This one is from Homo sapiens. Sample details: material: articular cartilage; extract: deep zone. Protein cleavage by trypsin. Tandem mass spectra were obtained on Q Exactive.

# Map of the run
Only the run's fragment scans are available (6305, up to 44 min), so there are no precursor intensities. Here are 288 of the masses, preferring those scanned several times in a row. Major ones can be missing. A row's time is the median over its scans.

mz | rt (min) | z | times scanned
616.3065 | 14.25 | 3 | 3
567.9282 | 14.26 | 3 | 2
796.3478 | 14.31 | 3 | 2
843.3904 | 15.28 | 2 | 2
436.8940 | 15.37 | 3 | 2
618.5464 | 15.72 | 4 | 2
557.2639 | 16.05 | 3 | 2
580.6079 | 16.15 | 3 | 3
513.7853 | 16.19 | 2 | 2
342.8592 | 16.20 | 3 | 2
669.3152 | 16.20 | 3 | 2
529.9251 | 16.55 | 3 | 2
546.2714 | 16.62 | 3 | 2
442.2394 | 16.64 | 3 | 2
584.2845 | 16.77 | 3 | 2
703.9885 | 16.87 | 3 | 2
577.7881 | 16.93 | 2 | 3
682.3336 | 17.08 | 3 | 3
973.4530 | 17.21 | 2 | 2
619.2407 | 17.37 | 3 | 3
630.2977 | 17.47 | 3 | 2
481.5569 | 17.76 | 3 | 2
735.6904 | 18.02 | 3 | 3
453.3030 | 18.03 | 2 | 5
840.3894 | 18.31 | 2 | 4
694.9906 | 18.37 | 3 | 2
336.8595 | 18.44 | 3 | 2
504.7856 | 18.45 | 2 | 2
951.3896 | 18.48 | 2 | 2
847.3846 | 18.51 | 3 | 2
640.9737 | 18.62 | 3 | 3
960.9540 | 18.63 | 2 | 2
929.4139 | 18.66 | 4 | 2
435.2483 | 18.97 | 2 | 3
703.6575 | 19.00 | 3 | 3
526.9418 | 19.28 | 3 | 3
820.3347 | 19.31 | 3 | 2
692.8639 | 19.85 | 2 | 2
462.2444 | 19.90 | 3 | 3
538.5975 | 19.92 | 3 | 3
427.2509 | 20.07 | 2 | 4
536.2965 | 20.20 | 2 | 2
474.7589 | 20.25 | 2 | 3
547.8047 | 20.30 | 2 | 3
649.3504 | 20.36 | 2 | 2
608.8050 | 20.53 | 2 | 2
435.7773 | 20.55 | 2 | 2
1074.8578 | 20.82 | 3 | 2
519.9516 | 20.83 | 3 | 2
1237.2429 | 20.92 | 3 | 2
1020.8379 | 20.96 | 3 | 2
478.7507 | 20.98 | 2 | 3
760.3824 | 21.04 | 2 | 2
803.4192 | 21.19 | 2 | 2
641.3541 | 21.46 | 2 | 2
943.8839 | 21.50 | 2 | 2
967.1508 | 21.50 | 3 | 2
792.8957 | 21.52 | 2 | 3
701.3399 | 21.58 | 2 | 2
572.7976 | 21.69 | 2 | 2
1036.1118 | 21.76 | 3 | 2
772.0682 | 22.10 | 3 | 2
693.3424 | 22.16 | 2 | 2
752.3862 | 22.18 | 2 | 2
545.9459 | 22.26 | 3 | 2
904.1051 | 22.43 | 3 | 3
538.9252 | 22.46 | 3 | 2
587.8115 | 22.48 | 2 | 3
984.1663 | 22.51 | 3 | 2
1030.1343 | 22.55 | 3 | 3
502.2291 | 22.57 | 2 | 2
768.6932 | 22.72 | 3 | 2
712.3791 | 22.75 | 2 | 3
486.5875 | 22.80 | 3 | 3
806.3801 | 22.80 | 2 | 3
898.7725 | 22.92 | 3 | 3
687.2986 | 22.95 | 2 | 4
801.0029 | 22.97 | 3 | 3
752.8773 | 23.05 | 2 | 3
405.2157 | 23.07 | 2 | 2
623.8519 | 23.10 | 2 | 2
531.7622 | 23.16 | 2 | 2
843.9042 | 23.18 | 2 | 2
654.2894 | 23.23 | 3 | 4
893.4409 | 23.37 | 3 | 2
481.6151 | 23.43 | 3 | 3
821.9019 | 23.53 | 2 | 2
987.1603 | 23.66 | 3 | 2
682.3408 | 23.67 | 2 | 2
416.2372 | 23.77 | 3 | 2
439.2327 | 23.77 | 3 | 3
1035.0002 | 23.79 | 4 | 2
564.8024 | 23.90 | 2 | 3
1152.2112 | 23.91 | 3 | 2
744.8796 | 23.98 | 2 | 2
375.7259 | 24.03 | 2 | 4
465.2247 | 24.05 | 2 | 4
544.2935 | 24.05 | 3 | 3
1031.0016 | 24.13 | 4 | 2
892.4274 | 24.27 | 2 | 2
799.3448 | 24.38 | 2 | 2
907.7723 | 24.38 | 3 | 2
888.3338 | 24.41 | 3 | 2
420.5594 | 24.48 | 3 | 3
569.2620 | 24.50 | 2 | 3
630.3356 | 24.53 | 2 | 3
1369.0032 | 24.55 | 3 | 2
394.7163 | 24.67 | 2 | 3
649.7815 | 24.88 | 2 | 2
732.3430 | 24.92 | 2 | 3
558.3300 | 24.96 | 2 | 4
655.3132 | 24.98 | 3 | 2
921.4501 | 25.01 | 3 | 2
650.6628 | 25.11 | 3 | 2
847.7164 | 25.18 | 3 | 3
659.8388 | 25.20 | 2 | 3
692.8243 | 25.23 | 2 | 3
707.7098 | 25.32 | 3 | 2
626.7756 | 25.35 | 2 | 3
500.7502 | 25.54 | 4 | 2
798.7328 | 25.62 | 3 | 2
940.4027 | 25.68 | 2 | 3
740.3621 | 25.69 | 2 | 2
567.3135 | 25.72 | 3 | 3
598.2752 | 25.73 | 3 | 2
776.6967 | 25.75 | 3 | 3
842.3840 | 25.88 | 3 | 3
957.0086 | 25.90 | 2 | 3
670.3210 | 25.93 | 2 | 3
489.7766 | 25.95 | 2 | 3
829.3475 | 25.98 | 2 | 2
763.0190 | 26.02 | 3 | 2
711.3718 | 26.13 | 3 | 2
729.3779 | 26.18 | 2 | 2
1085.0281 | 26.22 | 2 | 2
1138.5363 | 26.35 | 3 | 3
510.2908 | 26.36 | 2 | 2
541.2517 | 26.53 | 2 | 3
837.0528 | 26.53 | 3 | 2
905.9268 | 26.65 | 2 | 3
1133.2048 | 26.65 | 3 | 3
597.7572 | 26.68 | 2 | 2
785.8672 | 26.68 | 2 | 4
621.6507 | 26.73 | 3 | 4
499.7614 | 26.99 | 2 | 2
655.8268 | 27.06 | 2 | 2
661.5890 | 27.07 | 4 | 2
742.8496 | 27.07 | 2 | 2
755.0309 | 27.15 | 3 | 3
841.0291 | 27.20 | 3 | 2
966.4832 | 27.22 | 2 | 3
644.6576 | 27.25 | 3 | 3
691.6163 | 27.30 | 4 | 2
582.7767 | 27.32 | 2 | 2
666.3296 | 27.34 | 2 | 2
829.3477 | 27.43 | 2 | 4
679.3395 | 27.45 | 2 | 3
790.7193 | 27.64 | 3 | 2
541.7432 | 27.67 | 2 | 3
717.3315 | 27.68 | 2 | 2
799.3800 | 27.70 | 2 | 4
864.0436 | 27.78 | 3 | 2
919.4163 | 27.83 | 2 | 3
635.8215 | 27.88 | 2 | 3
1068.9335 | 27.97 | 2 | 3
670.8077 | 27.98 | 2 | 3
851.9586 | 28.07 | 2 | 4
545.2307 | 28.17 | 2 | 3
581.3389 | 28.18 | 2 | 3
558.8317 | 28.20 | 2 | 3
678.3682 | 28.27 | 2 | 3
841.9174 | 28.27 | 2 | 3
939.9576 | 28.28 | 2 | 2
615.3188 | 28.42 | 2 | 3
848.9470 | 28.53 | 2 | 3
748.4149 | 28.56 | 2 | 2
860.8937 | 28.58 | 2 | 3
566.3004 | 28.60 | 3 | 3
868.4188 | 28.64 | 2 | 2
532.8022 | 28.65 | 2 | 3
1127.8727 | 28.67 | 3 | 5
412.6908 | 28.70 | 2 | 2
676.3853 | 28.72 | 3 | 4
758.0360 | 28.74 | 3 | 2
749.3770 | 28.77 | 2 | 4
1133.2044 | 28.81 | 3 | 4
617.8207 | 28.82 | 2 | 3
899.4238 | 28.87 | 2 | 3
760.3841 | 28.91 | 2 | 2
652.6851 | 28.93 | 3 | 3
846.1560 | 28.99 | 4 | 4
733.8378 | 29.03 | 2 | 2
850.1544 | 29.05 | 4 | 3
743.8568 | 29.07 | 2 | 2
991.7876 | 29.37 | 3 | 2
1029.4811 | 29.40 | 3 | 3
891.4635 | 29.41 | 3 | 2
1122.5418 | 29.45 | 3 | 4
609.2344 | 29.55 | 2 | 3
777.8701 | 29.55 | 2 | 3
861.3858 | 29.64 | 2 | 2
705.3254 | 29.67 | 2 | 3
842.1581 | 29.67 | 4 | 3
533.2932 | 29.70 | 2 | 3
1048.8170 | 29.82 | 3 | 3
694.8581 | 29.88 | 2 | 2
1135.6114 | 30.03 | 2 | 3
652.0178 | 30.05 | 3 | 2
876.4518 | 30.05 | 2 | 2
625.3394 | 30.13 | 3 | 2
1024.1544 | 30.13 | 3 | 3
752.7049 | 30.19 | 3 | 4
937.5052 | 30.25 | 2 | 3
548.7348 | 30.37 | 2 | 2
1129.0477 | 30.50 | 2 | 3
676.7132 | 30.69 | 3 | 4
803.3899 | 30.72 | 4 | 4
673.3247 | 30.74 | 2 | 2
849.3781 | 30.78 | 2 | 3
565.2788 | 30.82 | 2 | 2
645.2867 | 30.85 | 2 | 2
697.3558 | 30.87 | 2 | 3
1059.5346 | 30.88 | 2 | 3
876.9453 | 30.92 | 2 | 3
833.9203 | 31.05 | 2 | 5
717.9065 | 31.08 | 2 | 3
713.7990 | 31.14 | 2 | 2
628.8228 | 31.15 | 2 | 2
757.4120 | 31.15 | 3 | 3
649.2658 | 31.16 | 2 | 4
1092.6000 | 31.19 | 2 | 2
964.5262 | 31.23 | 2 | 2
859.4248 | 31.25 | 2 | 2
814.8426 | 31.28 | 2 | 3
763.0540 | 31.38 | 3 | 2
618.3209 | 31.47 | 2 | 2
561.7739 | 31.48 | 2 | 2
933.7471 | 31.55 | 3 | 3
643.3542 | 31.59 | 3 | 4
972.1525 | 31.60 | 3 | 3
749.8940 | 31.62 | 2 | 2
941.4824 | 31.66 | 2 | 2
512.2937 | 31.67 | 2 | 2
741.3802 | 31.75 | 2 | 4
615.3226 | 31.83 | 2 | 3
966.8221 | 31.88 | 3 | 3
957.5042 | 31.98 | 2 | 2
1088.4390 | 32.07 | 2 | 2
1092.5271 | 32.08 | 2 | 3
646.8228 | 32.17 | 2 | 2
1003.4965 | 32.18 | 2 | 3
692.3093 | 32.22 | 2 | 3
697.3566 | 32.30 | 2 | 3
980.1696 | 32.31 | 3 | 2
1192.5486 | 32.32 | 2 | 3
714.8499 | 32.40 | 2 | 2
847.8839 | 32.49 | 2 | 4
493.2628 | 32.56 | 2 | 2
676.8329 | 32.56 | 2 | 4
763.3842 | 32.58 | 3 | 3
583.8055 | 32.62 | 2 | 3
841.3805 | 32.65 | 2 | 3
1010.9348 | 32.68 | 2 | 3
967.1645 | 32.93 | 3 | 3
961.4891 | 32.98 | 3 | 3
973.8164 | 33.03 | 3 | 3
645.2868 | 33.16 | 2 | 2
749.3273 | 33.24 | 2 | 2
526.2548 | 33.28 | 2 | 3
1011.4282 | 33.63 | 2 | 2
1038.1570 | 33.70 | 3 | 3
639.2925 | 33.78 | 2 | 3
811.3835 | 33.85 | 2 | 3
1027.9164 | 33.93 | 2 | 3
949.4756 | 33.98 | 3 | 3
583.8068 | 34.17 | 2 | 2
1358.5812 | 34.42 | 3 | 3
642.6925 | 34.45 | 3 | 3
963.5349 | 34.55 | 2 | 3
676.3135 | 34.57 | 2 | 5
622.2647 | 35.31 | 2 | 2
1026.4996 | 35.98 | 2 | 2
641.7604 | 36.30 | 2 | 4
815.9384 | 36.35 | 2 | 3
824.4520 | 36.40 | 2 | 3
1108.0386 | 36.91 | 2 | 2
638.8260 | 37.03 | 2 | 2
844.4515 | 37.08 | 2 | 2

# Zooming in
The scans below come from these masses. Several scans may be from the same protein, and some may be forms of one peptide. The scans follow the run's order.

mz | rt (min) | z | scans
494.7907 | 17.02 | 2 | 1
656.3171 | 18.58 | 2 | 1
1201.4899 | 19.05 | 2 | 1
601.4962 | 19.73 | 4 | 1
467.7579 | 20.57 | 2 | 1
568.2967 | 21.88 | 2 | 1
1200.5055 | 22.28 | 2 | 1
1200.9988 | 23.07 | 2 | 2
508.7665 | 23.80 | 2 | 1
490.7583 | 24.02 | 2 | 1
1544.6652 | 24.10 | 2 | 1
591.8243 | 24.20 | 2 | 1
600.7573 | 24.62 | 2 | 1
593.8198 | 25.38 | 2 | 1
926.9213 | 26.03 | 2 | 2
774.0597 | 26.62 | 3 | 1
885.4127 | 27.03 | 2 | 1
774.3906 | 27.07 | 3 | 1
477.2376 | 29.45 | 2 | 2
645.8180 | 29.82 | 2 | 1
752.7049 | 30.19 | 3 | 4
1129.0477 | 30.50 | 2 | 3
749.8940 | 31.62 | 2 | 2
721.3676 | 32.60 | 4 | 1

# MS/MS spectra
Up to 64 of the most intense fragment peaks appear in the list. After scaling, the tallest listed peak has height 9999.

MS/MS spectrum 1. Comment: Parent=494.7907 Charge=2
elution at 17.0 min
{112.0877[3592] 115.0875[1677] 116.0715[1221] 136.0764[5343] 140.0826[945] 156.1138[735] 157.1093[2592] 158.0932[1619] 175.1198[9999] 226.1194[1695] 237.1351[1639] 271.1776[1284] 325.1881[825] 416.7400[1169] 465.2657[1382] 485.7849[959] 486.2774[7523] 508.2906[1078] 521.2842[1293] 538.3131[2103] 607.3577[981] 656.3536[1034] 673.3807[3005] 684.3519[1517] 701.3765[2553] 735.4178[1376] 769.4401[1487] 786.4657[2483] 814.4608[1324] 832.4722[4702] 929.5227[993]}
Possible peptides:
- RPQVGYIR | confident
Peaks accounted for:
112.0877 imm(R-NH3)
136.0764 imm(Y)
157.1093 y1-H2O
158.0932 y1-NH3
175.1198 y1
226.1194 internal-PQ
237.1351 b2-NH3
271.1776 y2-NH3
325.1881 internal-PQV
416.7400 y7 2+
485.7849 prec-H2O 2+
486.2774 prec-NH3 2+
508.2906 y4
521.2842 b5-NH3
538.3131 b5
607.3577 y5
673.3807 a6
684.3519 b6-NH3
701.3765 b6
735.4178 y6
786.4657 a7
814.4608 b7
832.4722 y7

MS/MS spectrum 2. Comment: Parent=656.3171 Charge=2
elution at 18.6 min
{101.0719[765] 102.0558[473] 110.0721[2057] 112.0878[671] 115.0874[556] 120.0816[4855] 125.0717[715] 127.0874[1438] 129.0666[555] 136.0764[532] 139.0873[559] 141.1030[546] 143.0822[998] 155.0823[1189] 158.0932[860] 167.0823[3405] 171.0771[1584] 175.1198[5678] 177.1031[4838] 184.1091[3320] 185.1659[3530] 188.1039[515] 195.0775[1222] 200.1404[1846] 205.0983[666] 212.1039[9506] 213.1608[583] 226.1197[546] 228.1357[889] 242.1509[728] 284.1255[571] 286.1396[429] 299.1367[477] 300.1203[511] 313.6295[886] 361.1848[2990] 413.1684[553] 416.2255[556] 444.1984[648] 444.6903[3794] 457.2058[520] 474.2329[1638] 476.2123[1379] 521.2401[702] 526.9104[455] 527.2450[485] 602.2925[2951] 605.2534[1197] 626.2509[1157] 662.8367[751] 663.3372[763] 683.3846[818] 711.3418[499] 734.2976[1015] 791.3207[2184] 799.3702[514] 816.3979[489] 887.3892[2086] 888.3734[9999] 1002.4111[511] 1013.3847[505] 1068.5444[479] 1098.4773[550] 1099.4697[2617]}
Possible peptides:
- LVPNPGQ[Deamidated]EDADR | confident
Peaks accounted for:
102.0558 imm(E)
112.0878 imm(R-NH3)
158.0932 y1-NH3
175.1198 y1
185.1659 a2
213.1608 b2
284.1255 internal-PGQ[Deamidated]
361.1848 y3
413.1684 internal-PGQ[Deamidated]E
444.6903 y8 2+
476.2123 y4
605.2534 y5
734.2976 y6
791.3207 y7
888.3734 y8
1002.4111 y9
1099.4697 y10

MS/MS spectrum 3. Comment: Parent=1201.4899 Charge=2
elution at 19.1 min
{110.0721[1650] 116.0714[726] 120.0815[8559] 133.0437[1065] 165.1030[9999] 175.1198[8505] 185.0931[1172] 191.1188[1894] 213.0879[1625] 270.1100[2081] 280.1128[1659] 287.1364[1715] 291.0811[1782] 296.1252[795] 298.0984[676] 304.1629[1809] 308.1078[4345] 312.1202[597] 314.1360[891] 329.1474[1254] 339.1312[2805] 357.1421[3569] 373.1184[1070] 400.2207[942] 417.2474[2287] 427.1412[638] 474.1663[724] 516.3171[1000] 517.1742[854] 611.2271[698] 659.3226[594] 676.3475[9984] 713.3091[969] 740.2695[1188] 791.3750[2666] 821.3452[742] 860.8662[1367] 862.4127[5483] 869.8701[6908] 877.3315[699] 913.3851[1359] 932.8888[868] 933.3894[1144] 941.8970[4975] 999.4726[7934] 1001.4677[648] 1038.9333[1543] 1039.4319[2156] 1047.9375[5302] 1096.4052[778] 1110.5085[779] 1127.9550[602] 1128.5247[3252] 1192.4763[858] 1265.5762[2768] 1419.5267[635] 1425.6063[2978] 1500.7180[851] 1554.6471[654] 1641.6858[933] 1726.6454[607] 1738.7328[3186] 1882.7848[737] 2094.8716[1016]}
Possible peptides:
- FC[Carbamidomethyl]PDGSPSEC[Carbamidomethyl]HEHADC[Carbamidomethyl]VLER | confident
Peaks accounted for:
110.0721 imm(H)
120.0815 imm(F)
133.0437 imm(C(cam))
175.1198 y1
185.0931 internal-SP
213.0879 internal-PD
270.1100 internal-PDG
280.1128 a2
287.1364 y2-NH3
296.1252 internal-PSE-H2O
298.0984 internal-C[Carbamidomethyl]H
304.1629 y2
308.1078 b2
314.1360 internal-PSE
329.1474 internal-GSPS
357.1421 internal-PDGS
373.1184 internal-C[Carbamidomethyl]PD
400.2207 y3-NH3
417.2474 y3
427.1412 internal-EC[Carbamidomethyl]H
474.1663 internal-PSEC[Carbamidomethyl]
516.3171 y4
611.2271 internal-PSEC[Carbamidomethyl]H
659.3226 y5-NH3
676.3475 y5
713.3091 y11 2+
740.2695 internal-PSEC[Carbamidomethyl]HE
791.3750 y6
821.3452 y13 2+
860.8662 y14-H2O 2+
862.4127 y7
869.8701 y14 2+
913.3851 y15 2+
932.8888 y16-H2O 2+
933.3894 y16-NH3 2+
941.8970 y16 2+
999.4726 y8
1038.9333 y18-H2O 2+
1039.4319 y18-NH3 2+
1047.9375 y18 2+
1110.5085 y9-H2O
1127.9550 y19 2+
1128.5247 y9
1192.4763 prec-H2O 2+
1265.5762 y10
1425.6063 y11
1554.6471 y12
1641.6858 y13
1738.7328 y14
1882.7848 y16
2094.8716 y18

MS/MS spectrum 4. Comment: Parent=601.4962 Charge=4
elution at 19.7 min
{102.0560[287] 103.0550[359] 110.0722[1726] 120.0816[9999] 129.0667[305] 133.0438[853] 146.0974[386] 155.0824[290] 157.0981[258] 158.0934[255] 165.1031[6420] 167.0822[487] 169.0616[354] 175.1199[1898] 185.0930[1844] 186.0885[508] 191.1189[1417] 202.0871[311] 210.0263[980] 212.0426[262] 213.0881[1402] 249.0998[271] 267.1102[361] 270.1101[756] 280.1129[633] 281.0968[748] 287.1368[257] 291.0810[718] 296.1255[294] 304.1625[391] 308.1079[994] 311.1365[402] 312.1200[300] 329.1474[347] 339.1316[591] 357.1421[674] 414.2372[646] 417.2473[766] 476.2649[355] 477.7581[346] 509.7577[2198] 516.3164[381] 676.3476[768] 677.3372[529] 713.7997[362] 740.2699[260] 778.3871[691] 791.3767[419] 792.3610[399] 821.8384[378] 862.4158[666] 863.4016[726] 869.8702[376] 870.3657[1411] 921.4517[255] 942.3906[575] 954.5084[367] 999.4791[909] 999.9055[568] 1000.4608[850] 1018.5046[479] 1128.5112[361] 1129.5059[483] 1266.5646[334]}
Possible peptides: unknown

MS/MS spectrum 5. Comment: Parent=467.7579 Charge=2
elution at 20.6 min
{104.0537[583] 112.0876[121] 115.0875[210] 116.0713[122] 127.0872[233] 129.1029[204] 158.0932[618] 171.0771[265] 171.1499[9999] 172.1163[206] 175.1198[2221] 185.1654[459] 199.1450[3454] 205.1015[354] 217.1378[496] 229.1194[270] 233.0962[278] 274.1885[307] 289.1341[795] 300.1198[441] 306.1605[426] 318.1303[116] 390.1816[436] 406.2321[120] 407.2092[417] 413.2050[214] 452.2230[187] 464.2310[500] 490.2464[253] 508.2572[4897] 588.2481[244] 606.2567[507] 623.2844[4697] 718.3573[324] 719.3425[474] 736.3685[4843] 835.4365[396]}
Possible peptides:
- VVLDTTMR | confident
Peaks accounted for:
104.0537 imm(M)
112.0876 imm(R-NH3)
158.0932 y1-NH3
171.1499 a2
175.1198 y1
199.1450 b2
205.1015 internal-TM-CO
229.1194 internal-LD
233.0962 internal-TM
289.1341 y2-NH3
300.1198 internal-DTT-H2O
306.1605 y2
318.1303 internal-DTT
390.1816 y3-NH3
407.2092 y3
490.2464 y4-H2O
508.2572 y4
606.2567 y5-NH3
623.2844 y5
718.3573 y6-H2O
719.3425 y6-NH3
736.3685 y6
835.4365 y7

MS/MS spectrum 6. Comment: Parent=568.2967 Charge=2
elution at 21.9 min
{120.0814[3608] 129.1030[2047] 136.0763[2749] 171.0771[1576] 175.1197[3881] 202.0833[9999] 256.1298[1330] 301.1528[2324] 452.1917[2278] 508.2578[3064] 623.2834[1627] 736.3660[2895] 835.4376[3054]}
Against scan 5, this peptide measures about 201.08 Da heavier. Recurring here: that scan's y1, y4, y5, y6 and y7.
Possible peptides:
- SNVVLDTTMR | confident
Peaks accounted for:
175.1197 y1
202.0833 b2
301.1528 b3
508.2578 y4
623.2834 y5
736.3660 y6
835.4376 y7

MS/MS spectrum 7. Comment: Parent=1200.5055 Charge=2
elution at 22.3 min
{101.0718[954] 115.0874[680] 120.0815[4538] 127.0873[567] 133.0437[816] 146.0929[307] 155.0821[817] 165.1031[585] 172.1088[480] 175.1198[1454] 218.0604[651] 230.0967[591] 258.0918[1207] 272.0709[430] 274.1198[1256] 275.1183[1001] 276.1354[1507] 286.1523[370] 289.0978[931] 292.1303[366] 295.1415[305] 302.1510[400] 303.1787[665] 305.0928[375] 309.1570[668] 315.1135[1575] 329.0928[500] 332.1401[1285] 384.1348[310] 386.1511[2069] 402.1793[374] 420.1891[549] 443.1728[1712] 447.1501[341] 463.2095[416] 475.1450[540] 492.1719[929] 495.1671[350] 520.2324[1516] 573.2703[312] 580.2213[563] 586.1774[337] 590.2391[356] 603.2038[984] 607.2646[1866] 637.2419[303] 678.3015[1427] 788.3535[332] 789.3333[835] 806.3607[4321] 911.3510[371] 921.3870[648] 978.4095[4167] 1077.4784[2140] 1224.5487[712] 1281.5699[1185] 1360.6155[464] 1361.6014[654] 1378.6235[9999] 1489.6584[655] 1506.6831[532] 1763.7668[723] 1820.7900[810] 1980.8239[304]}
Possible peptides:
- GSFQC[Carbamidomethyl]GPC[Carbamidomethyl]QPGFVGDQASGC[Carbamidomethyl]QR | confident
Peaks accounted for:
101.0718 imm(Q)
120.0815 imm(F)
127.0873 internal-GP-CO
133.0437 imm(C(cam))
155.0821 internal-GP
175.1198 y1
218.0604 internal-C[Carbamidomethyl]G
230.0967 internal-PC[Carbamidomethyl]-CO
258.0918 internal-PC[Carbamidomethyl]
274.1198 b3-H2O
276.1354 internal-FQ
286.1523 y2-NH3
289.0978 internal-QC[Carbamidomethyl]
292.1303 b3
302.1510 internal-PGF
303.1787 y2
305.0928 internal-SGC[Carbamidomethyl]
315.1135 internal-C[Carbamidomethyl]GP
386.1511 internal-PC[Carbamidomethyl]Q
402.1793 b4-H2O
420.1891 b4
443.1728 internal-QC[Carbamidomethyl]GP
463.2095 y3
475.1450 internal-C[Carbamidomethyl]GPC[Carbamidomethyl]
520.2324 y4
573.2703 internal-PGFVGD
580.2213 b5
590.2391 y5-NH3
607.2646 y5
637.2419 b6
678.3015 y6
788.3535 y7-H2O
789.3333 y7-NH3
806.3607 y7
921.3870 y8
978.4095 y9
1077.4784 y10
1224.5487 y11
1281.5699 y12
1360.6155 y13-H2O
1361.6014 y13-NH3
1378.6235 y13
1489.6584 y14-NH3
1506.6831 y14
1763.7668 y16
1820.7900 y17
1980.8239 y18

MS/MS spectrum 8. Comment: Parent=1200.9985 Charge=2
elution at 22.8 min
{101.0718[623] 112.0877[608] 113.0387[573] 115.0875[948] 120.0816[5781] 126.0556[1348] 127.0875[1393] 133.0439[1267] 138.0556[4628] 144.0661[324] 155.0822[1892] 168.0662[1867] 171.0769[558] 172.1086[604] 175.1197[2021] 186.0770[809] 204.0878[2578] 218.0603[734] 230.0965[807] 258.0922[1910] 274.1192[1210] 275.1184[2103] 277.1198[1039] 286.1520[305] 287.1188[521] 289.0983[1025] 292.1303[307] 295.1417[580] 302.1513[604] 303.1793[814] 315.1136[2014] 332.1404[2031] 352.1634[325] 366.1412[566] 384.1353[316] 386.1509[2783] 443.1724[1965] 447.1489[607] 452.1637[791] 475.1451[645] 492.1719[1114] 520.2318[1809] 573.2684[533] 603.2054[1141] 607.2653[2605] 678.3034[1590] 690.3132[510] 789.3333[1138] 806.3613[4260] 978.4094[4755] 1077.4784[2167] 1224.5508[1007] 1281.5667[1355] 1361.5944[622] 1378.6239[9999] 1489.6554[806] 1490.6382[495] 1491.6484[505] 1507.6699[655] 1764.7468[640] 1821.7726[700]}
Compared with scan 7, this peptide measures about 0.99 Da heavier. Recurring here: scan 7's y5, y6, y7, y9, y10, y11, y12 and y13. Shifted by that mass: that scan's y14 to 1507.6699, y16 to 1764.7468, y17 to 1821.7726.
Possible peptides:
- GSFQC[Carbamidomethyl]GPC[Carbamidomethyl]Q[Deamidated]PGFVGDQASGC[Carbamidomethyl]QR | confident
Peaks accounted for:
101.0718 imm(Q)
112.0877 imm(R-NH3)
120.0816 imm(F)
127.0875 internal-GP-CO
133.0439 imm(C(cam))
155.0822 internal-GP
175.1197 y1
218.0603 internal-C[Carbamidomethyl]G
230.0965 internal-PC[Carbamidomethyl]-CO
258.0922 internal-PC[Carbamidomethyl]
274.1192 b3-H2O
286.1520 y2-NH3
289.0983 internal-QC[Carbamidomethyl]
292.1303 b3
302.1513 internal-PGF
303.1793 y2
315.1136 internal-C[Carbamidomethyl]GP
443.1724 internal-QC[Carbamidomethyl]GP
475.1451 internal-C[Carbamidomethyl]GPC[Carbamidomethyl]
520.2318 y4
573.2684 internal-PGFVGD
607.2653 y5
678.3034 y6
789.3333 y7-NH3
806.3613 y7
978.4094 y9
1077.4784 y10
1224.5508 y11
1281.5667 y12
1361.5944 y13-NH3
1378.6239 y13
1489.6554 y14-H2O
1490.6382 y14-NH3
1491.6484 y14-NH3 isotope
1507.6699 y14
1764.7468 y16
1821.7726 y17

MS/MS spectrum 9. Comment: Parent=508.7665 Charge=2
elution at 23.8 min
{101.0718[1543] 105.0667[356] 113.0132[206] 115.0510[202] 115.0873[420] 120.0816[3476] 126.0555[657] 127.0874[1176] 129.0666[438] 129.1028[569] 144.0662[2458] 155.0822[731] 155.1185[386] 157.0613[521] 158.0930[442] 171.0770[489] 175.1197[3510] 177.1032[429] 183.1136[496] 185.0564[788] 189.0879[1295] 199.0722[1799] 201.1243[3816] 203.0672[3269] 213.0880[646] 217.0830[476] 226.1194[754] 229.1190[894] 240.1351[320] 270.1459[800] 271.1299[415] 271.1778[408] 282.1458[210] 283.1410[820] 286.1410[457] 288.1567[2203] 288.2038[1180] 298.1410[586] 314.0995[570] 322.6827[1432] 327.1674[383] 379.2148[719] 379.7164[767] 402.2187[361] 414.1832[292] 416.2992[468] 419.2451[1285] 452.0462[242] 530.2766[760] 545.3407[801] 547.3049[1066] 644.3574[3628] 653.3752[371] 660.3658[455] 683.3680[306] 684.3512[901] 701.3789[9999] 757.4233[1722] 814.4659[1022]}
Possible peptides:
- SDLGPQMLR | confident
Peaks accounted for:
101.0718 imm(Q)
127.0874 internal-GP-CO
155.0822 internal-GP
158.0930 y1-NH3
175.1197 y1
185.0564 b2-H2O
201.1243 internal-DL-CO
203.0672 b2
226.1194 internal-PQ
229.1190 internal-DL
271.1778 y2-NH3
283.1410 internal-GPQ
286.1410 internal-DLG
288.1567 a3
288.2038 y2
298.1410 b3-H2O
322.6827 y5 2+
402.2187 y3-NH3
414.1832 internal-GPQM
419.2451 y3
530.2766 y4-NH3
547.3049 y4
644.3574 y5
684.3512 y6-NH3
701.3789 y6
814.4659 y7

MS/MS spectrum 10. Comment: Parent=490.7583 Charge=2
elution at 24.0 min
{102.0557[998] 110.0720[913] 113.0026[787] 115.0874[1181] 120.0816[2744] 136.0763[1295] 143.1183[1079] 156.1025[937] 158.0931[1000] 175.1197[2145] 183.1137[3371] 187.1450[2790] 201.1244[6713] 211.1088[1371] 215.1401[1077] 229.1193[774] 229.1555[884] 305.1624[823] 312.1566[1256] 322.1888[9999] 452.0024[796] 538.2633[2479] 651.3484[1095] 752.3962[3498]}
Possible peptides:
- EVTLTDFR | confident
Peaks accounted for:
102.0557 a1
120.0816 imm(F)
158.0931 y1-NH3
175.1197 y1
187.1450 internal-TL-CO
201.1244 a2
211.1088 b2-H2O
215.1401 internal-TL
229.1193 b2
305.1624 y2-NH3
312.1566 b3-H2O
322.1888 y2
538.2633 y4
651.3484 y5
752.3962 y6

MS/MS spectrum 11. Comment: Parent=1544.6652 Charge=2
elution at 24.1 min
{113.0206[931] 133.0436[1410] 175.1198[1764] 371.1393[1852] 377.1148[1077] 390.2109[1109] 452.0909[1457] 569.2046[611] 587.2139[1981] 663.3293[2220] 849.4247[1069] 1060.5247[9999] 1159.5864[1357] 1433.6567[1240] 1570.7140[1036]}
Possible peptides:
- [Gln->pyro-Glu]-QVC[Carbamidomethyl]TDINEC[Carbamidomethyl]ETGQHNC[Carbamidomethyl]VPNSVC[Carbamidomethyl]INTR | probable
Peaks accounted for:
133.0436 imm(C(cam))
175.1198 y1
371.1393 b3
377.1148 internal-C[Carbamidomethyl]TD
390.2109 y3
569.2046 b5-H2O
587.2139 b5
663.3293 y5
849.4247 y7
1060.5247 y9
1159.5864 y10
1433.6567 y12
1570.7140 y13

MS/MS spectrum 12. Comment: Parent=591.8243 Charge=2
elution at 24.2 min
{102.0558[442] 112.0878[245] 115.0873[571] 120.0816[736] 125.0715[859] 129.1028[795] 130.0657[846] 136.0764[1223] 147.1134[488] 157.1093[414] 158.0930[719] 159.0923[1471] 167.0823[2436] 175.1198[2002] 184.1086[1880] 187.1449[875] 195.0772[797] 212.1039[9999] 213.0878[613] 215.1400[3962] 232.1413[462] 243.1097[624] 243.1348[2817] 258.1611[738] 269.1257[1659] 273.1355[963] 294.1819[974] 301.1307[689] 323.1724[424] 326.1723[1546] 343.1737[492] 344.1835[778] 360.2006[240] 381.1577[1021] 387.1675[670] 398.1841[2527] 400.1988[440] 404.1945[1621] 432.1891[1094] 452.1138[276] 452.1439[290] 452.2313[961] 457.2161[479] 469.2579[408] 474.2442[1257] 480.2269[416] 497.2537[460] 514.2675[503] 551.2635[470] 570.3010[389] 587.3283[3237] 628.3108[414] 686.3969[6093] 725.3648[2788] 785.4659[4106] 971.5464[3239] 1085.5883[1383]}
Possible peptides:
- PNWVVLNQGR | confident
Peaks accounted for:
112.0878 imm(R-NH3)
157.1093 y1-H2O
158.0930 y1-NH3
159.0923 imm(W)
175.1198 y1
184.1086 a2
195.0772 b2-NH3
212.1039 b2
232.1413 y2
243.1097 internal-NQ
273.1355 internal-NW-CO
301.1307 internal-NW
343.1737 y3-NH3
360.2006 y3
381.1577 b3-NH3
398.1841 b3
400.1988 internal-NWV
457.2161 y4-NH3
469.2579 a4
474.2442 y4
480.2269 b4-NH3
497.2537 b4
570.3010 y5-NH3
587.3283 y5
686.3969 y6
785.4659 y7
971.5464 y8
1085.5883 y9

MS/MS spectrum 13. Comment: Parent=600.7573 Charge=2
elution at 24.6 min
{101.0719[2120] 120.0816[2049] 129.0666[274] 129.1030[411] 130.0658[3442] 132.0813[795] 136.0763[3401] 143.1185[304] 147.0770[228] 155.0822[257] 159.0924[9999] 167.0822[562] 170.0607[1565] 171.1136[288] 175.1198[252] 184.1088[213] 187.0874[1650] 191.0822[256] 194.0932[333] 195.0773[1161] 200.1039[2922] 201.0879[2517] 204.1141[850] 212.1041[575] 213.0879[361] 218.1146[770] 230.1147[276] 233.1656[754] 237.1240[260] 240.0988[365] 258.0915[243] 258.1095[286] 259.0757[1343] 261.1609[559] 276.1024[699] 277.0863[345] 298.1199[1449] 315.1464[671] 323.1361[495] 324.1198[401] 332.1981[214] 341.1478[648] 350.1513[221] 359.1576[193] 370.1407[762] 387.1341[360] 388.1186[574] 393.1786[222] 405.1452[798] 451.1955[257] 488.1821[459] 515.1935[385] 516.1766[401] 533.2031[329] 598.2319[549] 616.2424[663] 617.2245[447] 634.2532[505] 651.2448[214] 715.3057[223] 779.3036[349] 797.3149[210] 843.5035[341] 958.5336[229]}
Possible peptides:
- QM[Oxidation]EQTYWQA | confident
Peaks accounted for:
101.0719 a1
136.0763 imm(Y)
159.0924 imm(W)
200.1039 y2-H2O
201.0879 y2-NH3
212.1041 b2-CH4SO
218.1146 y2
230.1147 internal-QT
240.0988 internal-EQ-H2O
258.0915 b2-H2O
258.1095 internal-EQ
259.0757 b2-NH3
276.1024 b2
277.0863 internal-M[Oxidation]E
315.1464 internal-WQ
341.1478 b3-CH4SO
350.1513 internal-YW
359.1576 internal-EQT
387.1341 b3-H2O
388.1186 b3-NH3
393.1786 internal-QTY
405.1452 b3
515.1935 b4-H2O
516.1766 b4-NH3
533.2031 b4
616.2424 b5-H2O
617.2245 b5-NH3
634.2532 b5
779.3036 b6-H2O
797.3149 b6

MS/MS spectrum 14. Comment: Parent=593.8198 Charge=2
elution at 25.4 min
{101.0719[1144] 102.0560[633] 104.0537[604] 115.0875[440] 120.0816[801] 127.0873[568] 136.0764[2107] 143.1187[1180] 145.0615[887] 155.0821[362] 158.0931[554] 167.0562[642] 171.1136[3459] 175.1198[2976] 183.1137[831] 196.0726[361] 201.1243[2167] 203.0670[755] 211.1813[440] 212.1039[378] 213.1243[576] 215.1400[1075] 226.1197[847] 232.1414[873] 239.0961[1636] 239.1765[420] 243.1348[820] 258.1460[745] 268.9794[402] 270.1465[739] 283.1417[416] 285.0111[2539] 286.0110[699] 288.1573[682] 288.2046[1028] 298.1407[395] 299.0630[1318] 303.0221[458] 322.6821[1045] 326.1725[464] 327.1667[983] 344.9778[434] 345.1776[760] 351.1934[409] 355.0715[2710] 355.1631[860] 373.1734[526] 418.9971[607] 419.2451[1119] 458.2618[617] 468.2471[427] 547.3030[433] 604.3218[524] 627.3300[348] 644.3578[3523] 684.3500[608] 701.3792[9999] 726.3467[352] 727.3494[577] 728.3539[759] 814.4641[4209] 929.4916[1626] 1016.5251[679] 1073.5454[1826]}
Compared with scan 9, the neutral mass is about 170.11 Da heavier. The peaks in common include scan 9's y1, y2, y3, y4, y5, y5 2+, y6 and y7. Moved by the same mass: scan 9's b2 to 373.1734 (b4 here).
Possible peptides:
- LGSDLGPQMLR | confident
Peaks accounted for:
101.0719 imm(Q)
104.0537 imm(M)
127.0873 internal-GP-CO
143.1187 a2
145.0615 internal-GS
155.0821 internal-GP
158.0931 y1-NH3
171.1136 b2
175.1198 y1
203.0670 internal-SD
226.1197 internal-PQ
258.1460 b3
283.1417 internal-GPQ
288.2046 y2
322.6821 y5 2+
345.1776 a4
351.1934 y6 2+
355.1631 b4-H2O
373.1734 b4
419.2451 y3
468.2471 b5-H2O
547.3030 y4
627.3300 y5-NH3
644.3578 y5
684.3500 y6-NH3
701.3792 y6
814.4641 y7
929.4916 y8
1016.5251 y9
1073.5454 y10

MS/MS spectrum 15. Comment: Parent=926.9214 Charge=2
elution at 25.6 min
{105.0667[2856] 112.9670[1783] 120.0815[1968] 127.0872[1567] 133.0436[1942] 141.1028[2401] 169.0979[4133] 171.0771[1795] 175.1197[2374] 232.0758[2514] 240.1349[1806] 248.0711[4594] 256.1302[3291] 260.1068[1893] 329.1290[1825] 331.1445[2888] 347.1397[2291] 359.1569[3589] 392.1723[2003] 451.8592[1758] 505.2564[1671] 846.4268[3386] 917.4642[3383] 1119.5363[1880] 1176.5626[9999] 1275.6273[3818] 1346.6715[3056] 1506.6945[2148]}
Possible peptides:
- SC[Carbamidomethyl]VC[Carbamidomethyl]AVGW[Oxidation]AGNGILC[Carbamidomethyl]GR | probable
Peaks accounted for:
133.0436 imm(C(cam))
175.1197 y1
232.0758 internal-C[Carbamidomethyl]A
248.0711 b2
260.1068 internal-C[Carbamidomethyl]V
329.1290 b3-H2O
331.1445 internal-VC[Carbamidomethyl]A
347.1397 b3
392.1723 y3
505.2564 y4
846.4268 y8
917.4642 y9
1119.5363 y10
1176.5626 y11
1275.6273 y12
1346.6715 y13
1506.6945 y14

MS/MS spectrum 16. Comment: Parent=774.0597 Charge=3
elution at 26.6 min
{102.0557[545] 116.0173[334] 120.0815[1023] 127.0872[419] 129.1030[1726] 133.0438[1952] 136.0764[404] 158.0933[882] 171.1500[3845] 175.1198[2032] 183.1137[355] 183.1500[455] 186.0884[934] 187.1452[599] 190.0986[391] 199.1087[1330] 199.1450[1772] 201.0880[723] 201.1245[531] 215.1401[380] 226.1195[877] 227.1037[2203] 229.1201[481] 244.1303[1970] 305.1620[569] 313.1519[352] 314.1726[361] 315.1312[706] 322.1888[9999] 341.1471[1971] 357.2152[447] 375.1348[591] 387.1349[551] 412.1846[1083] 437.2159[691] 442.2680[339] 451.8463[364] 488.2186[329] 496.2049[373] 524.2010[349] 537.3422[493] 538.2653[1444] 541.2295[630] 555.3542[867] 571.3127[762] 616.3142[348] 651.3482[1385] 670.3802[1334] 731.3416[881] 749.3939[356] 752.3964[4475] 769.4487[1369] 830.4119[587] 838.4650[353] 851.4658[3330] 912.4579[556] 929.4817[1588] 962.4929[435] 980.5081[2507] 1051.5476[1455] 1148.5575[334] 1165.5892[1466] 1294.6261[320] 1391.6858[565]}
Against scan 10, the neutral mass is about 1339.66 Da heavier. The peaks in common include scan 10's y1, y2, y4, y5 and y6.
Possible peptides:
- VVDKIDVC[Carbamidomethyl]PENAEVTLTDFR | confident
Peaks accounted for:
102.0557 imm(E)
120.0815 imm(F)
133.0438 imm(C(cam))
158.0933 y1-NH3
171.1500 a2
175.1198 y1
183.1137 internal-VT-H2O
186.0884 internal-NA
187.1452 internal-TL-CO
199.1087 internal-PE-CO
199.1450 b2
201.0880 internal-AE
201.1245 internal-VT
215.1401 internal-TL
227.1037 internal-PE
229.1201 internal-ID
244.1303 internal-DK
305.1620 y2-NH3
314.1726 b3
315.1312 internal-ENA
322.1888 y2
341.1471 internal-PEN
357.2152 internal-DKI
375.1348 internal-DVC[Carbamidomethyl]
387.1349 internal-C[Carbamidomethyl]PE
412.1846 internal-PENA
437.2159 y3
442.2680 b4
488.2186 internal-IDVC[Carbamidomethyl]
537.3422 b5-H2O
538.2653 y4
541.2295 internal-PENAE
555.3542 b5
651.3482 y5
670.3802 b6
752.3964 y6
769.4487 b7
851.4658 y7
912.4579 b8-NH3
929.4817 b8
962.4929 y8-H2O
980.5081 y8
1051.5476 y9
1148.5575 y10-NH3
1165.5892 y10
1294.6261 y11
1391.6858 y12

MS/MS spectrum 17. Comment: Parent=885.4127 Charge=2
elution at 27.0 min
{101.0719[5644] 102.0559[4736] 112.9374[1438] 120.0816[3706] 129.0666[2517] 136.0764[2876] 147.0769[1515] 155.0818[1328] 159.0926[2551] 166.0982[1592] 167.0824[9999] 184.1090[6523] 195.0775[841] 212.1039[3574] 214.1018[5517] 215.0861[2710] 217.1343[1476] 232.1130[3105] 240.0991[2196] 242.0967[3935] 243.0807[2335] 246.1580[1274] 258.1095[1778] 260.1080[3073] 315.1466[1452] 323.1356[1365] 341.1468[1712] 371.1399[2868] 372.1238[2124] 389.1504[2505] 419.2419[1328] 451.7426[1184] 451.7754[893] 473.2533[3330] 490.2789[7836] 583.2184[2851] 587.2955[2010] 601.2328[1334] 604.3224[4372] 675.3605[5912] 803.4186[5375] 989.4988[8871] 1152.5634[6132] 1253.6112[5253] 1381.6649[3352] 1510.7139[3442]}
Possible peptides:
- QMEQTYWQANPFRA | confident
Peaks accounted for:
101.0719 a1
102.0559 imm(E)
120.0816 imm(F)
136.0764 imm(Y)
159.0926 imm(W)
184.1090 internal-NP-CO
212.1039 internal-NP
232.1130 a2
240.0991 internal-EQ-H2O
242.0967 b2-H2O
243.0807 b2-NH3
246.1580 y2
258.1095 internal-EQ
260.1080 b2
315.1466 internal-WQ
371.1399 b3-H2O
372.1238 b3-NH3
389.1504 b3
473.2533 y4-NH3
490.2789 y4
587.2955 y5-NH3
601.2328 b5-NH3
604.3224 y5
675.3605 y6
803.4186 y7
989.4988 y8
1152.5634 y9
1253.6112 y10
1381.6649 y11
1510.7139 y12

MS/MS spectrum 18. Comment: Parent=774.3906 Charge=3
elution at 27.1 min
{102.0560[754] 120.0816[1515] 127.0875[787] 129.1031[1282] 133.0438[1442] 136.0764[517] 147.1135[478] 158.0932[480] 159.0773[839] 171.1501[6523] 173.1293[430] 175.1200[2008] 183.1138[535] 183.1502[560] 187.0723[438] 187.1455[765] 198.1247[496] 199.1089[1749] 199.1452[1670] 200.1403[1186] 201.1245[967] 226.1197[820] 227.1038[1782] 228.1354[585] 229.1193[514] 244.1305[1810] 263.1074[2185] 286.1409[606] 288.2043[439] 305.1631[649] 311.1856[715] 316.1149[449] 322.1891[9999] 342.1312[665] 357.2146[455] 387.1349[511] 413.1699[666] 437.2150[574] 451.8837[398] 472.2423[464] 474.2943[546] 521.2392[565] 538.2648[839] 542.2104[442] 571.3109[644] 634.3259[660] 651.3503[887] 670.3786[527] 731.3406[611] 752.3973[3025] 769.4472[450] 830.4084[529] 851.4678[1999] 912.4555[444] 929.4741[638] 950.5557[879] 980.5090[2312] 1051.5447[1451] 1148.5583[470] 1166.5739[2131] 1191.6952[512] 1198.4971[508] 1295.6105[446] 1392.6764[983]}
Against scan 16, this peptide measures about 0.99 Da heavier. The peaks in common include scan 16's y2, y3, y4, y5, y6, y7, y8 and y9. Shifted by that mass: scan 16's y10 to 1166.5739, y11 to 1295.6105, y12 to 1392.6764.
Possible peptides:
- VVDKIDVC[Carbamidomethyl]PEN[Deamidated]AEVTLTDFR | confident
Peaks accounted for:
102.0560 imm(E)
120.0816 imm(F)
133.0438 imm(C(cam))
158.0932 y1-NH3
159.0773 internal-N[Deamidated]A-CO
171.1501 a2
173.1293 internal-VT-CO
175.1200 y1
183.1138 internal-VT-H2O
187.0723 internal-N[Deamidated]A
199.1089 internal-PE-CO
199.1452 b2
201.1245 internal-VT
227.1038 internal-PE
229.1193 internal-ID
244.1305 internal-DK
305.1631 y2-NH3
316.1149 internal-EN[Deamidated]A
322.1891 y2
342.1312 internal-PEN[Deamidated]
357.2146 internal-DKI
387.1349 internal-C[Carbamidomethyl]PE
413.1699 internal-PEN[Deamidated]A
437.2150 y3
472.2423 internal-DKID
521.2392 y4-NH3
538.2648 y4
542.2104 internal-PEN[Deamidated]AE
634.3259 y5-NH3
651.3503 y5
670.3786 b6
752.3973 y6
769.4472 b7
851.4678 y7
912.4555 b8-NH3
929.4741 b8
980.5090 y8
1051.5447 y9
1148.5583 y10-H2O
1166.5739 y10
1295.6105 y11
1392.6764 y12

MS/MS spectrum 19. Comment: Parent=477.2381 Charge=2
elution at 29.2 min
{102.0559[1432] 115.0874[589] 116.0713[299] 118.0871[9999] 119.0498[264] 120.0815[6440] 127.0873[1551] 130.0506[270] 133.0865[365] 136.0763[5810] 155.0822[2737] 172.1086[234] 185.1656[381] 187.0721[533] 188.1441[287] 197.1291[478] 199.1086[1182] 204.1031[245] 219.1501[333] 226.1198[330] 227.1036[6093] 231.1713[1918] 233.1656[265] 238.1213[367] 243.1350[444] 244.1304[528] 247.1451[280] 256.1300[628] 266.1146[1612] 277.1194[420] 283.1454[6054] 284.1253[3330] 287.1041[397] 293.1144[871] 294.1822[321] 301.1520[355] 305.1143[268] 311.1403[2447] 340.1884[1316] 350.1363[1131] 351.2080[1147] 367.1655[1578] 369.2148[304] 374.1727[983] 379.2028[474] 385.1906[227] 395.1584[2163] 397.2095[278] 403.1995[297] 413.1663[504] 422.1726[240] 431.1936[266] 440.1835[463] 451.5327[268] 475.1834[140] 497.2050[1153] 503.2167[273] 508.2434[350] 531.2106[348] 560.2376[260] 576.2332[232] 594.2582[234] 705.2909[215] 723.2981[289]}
Possible peptides:
- FYEGPELV | confident
Peaks accounted for:
102.0559 imm(E)
118.0871 y1
120.0815 imm(F)
127.0873 internal-GP-CO
136.0763 imm(Y)
155.0822 internal-GP
187.0721 internal-EG
199.1086 internal-PE-CO
227.1036 internal-PE
231.1713 y2
243.1350 internal-EL
266.1146 internal-EGP-H2O
283.1454 a2
284.1253 internal-EGP
293.1144 internal-YE
311.1403 b2
340.1884 internal-PEL
350.1363 internal-YEG
397.2095 internal-GPEL
413.1663 internal-EGPE
422.1726 b3-H2O
440.1835 b3
497.2050 b4
594.2582 b5
705.2909 b6-H2O
723.2981 b6

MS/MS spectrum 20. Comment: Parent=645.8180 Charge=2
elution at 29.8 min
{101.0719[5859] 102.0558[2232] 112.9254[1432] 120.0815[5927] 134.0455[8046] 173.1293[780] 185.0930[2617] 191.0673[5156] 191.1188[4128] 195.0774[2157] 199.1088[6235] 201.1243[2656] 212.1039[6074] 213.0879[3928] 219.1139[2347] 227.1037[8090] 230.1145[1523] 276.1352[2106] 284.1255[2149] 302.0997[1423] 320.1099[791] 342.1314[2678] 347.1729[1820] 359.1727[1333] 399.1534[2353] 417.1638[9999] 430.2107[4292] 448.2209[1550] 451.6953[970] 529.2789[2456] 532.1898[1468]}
Possible peptides:
- AFQTVVLDPEGD | confident
Peaks accounted for:
101.0719 imm(Q)
102.0558 imm(E)
120.0815 imm(F)
134.0455 y1
173.1293 internal-TV-CO
185.0930 internal-DP-CO
191.0673 y2
191.1188 a2
199.1088 internal-PE-CO
201.1243 internal-TV
212.1039 internal-QT-H2O
213.0879 internal-DP
219.1139 b2
227.1037 internal-PE
230.1145 internal-QT
276.1352 internal-FQ
284.1255 internal-PEG
302.0997 y3-H2O
320.1099 y3
342.1314 internal-DPE
347.1729 b3
399.1534 y4-H2O
417.1638 y4
430.2107 b4-H2O
448.2209 b4
529.2789 b5-H2O
532.1898 y5

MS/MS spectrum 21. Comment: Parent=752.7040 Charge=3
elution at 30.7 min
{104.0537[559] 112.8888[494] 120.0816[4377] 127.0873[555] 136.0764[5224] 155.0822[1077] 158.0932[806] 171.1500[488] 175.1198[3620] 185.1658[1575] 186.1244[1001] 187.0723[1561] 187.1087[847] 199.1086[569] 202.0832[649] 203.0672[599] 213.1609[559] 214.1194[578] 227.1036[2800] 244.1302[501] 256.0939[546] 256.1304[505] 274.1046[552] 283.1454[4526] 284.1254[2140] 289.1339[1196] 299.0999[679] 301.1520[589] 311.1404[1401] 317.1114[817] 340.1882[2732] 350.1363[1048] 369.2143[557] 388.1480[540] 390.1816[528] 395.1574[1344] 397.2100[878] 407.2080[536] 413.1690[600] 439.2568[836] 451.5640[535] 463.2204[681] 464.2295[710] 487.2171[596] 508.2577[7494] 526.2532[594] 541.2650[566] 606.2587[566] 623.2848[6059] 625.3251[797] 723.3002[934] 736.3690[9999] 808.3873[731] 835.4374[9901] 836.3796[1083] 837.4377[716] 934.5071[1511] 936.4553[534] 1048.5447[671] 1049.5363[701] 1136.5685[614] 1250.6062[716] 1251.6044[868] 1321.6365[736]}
Compared with scan 6, this peptide measures about 1120.51 Da heavier. The peaks in common include that scan's y1, y4, y5, y6 and y7.
Possible peptides:
- FYEGPELVADSNVVLDTTMR | confident
Peaks accounted for:
104.0537 imm(M)
120.0816 imm(F)
127.0873 internal-GP-CO
136.0764 imm(Y)
155.0822 internal-GP
158.0932 y1-NH3
175.1198 y1
185.1658 internal-LV-CO
186.1244 internal-NV-CO
187.0723 internal-EG
199.1086 internal-PE-CO
202.0832 internal-SN
203.0672 internal-DS
213.1609 internal-LV
214.1194 internal-NV
227.1036 internal-PE
256.0939 internal-ADS-H2O
274.1046 internal-ADS
283.1454 a2
284.1254 internal-EGP
289.1339 y2-NH3
299.0999 internal-DSN-H2O
301.1520 internal-SNV
311.1404 b2
317.1114 internal-DSN
340.1882 internal-PEL
350.1363 internal-YEG
388.1480 internal-ADSN
390.1816 y3-NH3
397.2100 internal-GPEL
407.2080 y3
413.1690 internal-EGPE
439.2568 internal-PELV
508.2577 y4
606.2587 y5-NH3
623.2848 y5
625.3251 internal-PELVAD
723.3002 b6
736.3690 y6
808.3873 a7
835.4374 y7
836.3796 b7
934.5071 y8
1048.5447 y9
1250.6062 y11
1251.6044 y11 isotope
1321.6365 y12

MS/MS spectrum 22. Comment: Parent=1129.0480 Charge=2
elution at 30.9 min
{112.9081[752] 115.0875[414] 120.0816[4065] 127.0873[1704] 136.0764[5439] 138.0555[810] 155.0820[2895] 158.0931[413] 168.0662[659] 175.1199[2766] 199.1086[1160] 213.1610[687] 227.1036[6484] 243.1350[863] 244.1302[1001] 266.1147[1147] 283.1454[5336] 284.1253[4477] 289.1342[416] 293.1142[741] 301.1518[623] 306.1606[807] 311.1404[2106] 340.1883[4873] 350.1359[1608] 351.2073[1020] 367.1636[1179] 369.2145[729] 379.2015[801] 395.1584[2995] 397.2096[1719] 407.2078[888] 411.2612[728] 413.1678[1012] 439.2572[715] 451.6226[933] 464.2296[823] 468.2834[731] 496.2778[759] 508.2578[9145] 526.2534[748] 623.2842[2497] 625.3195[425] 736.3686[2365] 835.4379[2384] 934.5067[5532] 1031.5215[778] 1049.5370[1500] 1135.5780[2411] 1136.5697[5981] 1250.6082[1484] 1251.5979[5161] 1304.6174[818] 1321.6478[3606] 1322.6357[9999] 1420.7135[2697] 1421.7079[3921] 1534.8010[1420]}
Relative to scan 21, this peptide measures about 0.99 Da heavier. Shared peaks include scan 21's b2, y1, y3, y4, y5, y6, y7 and y8. Shifted by that mass: scan 21's y9 to 1049.5370, y11 to 1251.5979, y12 to 1322.6357.
Possible peptides:
- FYEGPELVADSN[Deamidated]VVLDTTMR | confident
Peaks accounted for:
120.0816 imm(F)
127.0873 internal-GP-CO
136.0764 imm(Y)
155.0820 internal-GP
158.0931 y1-NH3
175.1199 y1
199.1086 internal-PE-CO
213.1610 internal-LV
227.1036 internal-PE
243.1350 internal-EL
266.1147 internal-EGP-H2O
283.1454 a2
284.1253 internal-EGP
289.1342 y2-NH3
293.1142 internal-YE
306.1606 y2
311.1404 b2
340.1883 internal-PEL
350.1359 internal-YEG
397.2096 internal-GPEL
407.2078 y3
413.1678 internal-EGPE
439.2572 internal-PELV
508.2578 y4
623.2842 y5
625.3195 internal-PELVAD
736.3686 y6
835.4379 y7
934.5067 y8
1031.5215 y9-H2O
1049.5370 y9
1136.5697 y10
1251.5979 y11
1304.6174 y12-H2O
1322.6357 y12
1421.7079 y13
1534.8010 y14

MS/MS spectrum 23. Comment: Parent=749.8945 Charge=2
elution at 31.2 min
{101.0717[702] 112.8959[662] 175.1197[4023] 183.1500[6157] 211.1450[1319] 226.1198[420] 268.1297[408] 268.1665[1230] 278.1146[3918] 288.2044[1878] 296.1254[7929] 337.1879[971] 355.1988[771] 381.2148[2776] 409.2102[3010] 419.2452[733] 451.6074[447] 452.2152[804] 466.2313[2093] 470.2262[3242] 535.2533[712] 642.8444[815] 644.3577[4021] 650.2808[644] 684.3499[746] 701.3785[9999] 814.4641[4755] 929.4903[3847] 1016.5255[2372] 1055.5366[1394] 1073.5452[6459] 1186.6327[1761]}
Compared with scan 14, this peptide measures about 312.15 Da heavier. The peaks in common include scan 14's y2, y3, y5, y6, y7, y8, y9 and y10.
Possible peptides:
- QSPLGSDLGPQMLR | confident
Peaks accounted for:
101.0717 a1
175.1197 y1
183.1500 internal-PL-CO
211.1450 internal-PL
226.1198 internal-PQ
268.1665 internal-PLG
288.2044 y2
296.1254 b3-NH3
355.1988 internal-SPLG
409.2102 b4-NH3
419.2452 y3
466.2313 b5-NH3
470.2262 internal-PLGSD
644.3577 y5
684.3499 y6-NH3
701.3785 y6
814.4641 y7
929.4903 y8
1016.5255 y9
1055.5366 y10-H2O
1073.5452 y10
1186.6327 y11

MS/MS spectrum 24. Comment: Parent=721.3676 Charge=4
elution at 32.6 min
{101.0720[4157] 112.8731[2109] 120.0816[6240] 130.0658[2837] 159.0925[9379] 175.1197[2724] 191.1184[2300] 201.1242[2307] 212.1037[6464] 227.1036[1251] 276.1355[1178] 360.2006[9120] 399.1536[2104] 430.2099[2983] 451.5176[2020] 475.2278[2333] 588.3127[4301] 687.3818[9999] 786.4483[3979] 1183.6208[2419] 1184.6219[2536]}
Possible peptides:
- AFQTVVLDPEGDAQIDPNWVVLN[Deamidated]QGR | probable
Peaks accounted for:
101.0720 imm(Q)
120.0816 imm(F)
159.0925 imm(W)
175.1197 y1
191.1184 a2
201.1242 internal-TV
212.1037 internal-PN
227.1036 internal-PE
276.1355 internal-FQ
360.2006 y3
399.1536 internal-DPEG
430.2099 b4-H2O
475.2278 y4
588.3127 y5
687.3818 y6
786.4483 y7
1183.6208 y10
1184.6219 y10 isotope

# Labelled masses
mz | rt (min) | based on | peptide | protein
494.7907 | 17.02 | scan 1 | RPQVGYIR | COMP (or a close relative)
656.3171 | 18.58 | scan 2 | LVPNPGQ[Deamidated]EDADR | COMP
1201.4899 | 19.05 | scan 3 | FC[Carbamidomethyl]PDGSPSEC[Carbamidomethyl]HEHADC[Carbamidomethyl]VLER | COMP
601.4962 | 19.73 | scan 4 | not assigned | -
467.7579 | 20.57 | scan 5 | VVLDTTMR | COMP
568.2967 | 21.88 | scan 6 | SNVVLDTTMR | COMP
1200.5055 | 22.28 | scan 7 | GSFQC[Carbamidomethyl]GPC[Carbamidomethyl]QPGFVGDQASGC[Carbamidomethyl]QR | COMP
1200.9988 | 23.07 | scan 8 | GSFQC[Carbamidomethyl]GPC[Carbamidomethyl]Q[Deamidated]PGFVGDQASGC[Carbamidomethyl]QR | COMP
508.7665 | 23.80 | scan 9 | SDLGPQMLR | COMP
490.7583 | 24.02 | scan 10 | EVTLTDFR | COMP (or a close relative)
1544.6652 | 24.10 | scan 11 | [Gln->pyro-Glu]-QVC[Carbamidomethyl]TDINEC[Carbamidomethyl]ETGQHNC[Carbamidomethyl]VPNSVC[Carbamidomethyl]INTR | COMP
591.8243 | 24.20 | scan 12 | PNWVVLNQGR | COMP
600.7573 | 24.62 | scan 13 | QM[Oxidation]EQTYWQA | COMP
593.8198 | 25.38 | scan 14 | LGSDLGPQMLR | COMP
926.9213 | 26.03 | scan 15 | SC[Carbamidomethyl]VC[Carbamidomethyl]AVGW[Oxidation]AGNGILC[Carbamidomethyl]GR | COMP
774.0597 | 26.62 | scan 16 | VVDKIDVC[Carbamidomethyl]PENAEVTLTDFR | COMP
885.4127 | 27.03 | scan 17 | QMEQTYWQANPFRA | COMP
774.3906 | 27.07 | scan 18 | VVDKIDVC[Carbamidomethyl]PEN[Deamidated]AEVTLTDFR | COMP
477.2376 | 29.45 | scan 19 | FYEGPELV | COMP
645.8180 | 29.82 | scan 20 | AFQTVVLDPEGD | COMP
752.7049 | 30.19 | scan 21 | FYEGPELVADSNVVLDTTMR | COMP
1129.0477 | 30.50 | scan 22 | FYEGPELVADSN[Deamidated]VVLDTTMR | COMP
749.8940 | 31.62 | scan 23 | QSPLGSDLGPQMLR | COMP
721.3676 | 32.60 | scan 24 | AFQTVVLDPEGDAQIDPNWVVLN[Deamidated]QGR | COMP

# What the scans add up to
- Scans 1, 2, 3, 5, 6, 7, 8, 9, 10, 11, 12, 13, 14, 15, 16, 17, 18, 19, 20, 21, 22, 23 and 24: 20 peptides of Cartilage oligomeric matrix protein (COMP, P49747). These scans cover residues 23-36, 176-223, 228-247, 252-268, 486-497, 513-558, 616-629, 689-696 and 699-718 of its 757 residues. 2 of the peptides could also come from a close relative.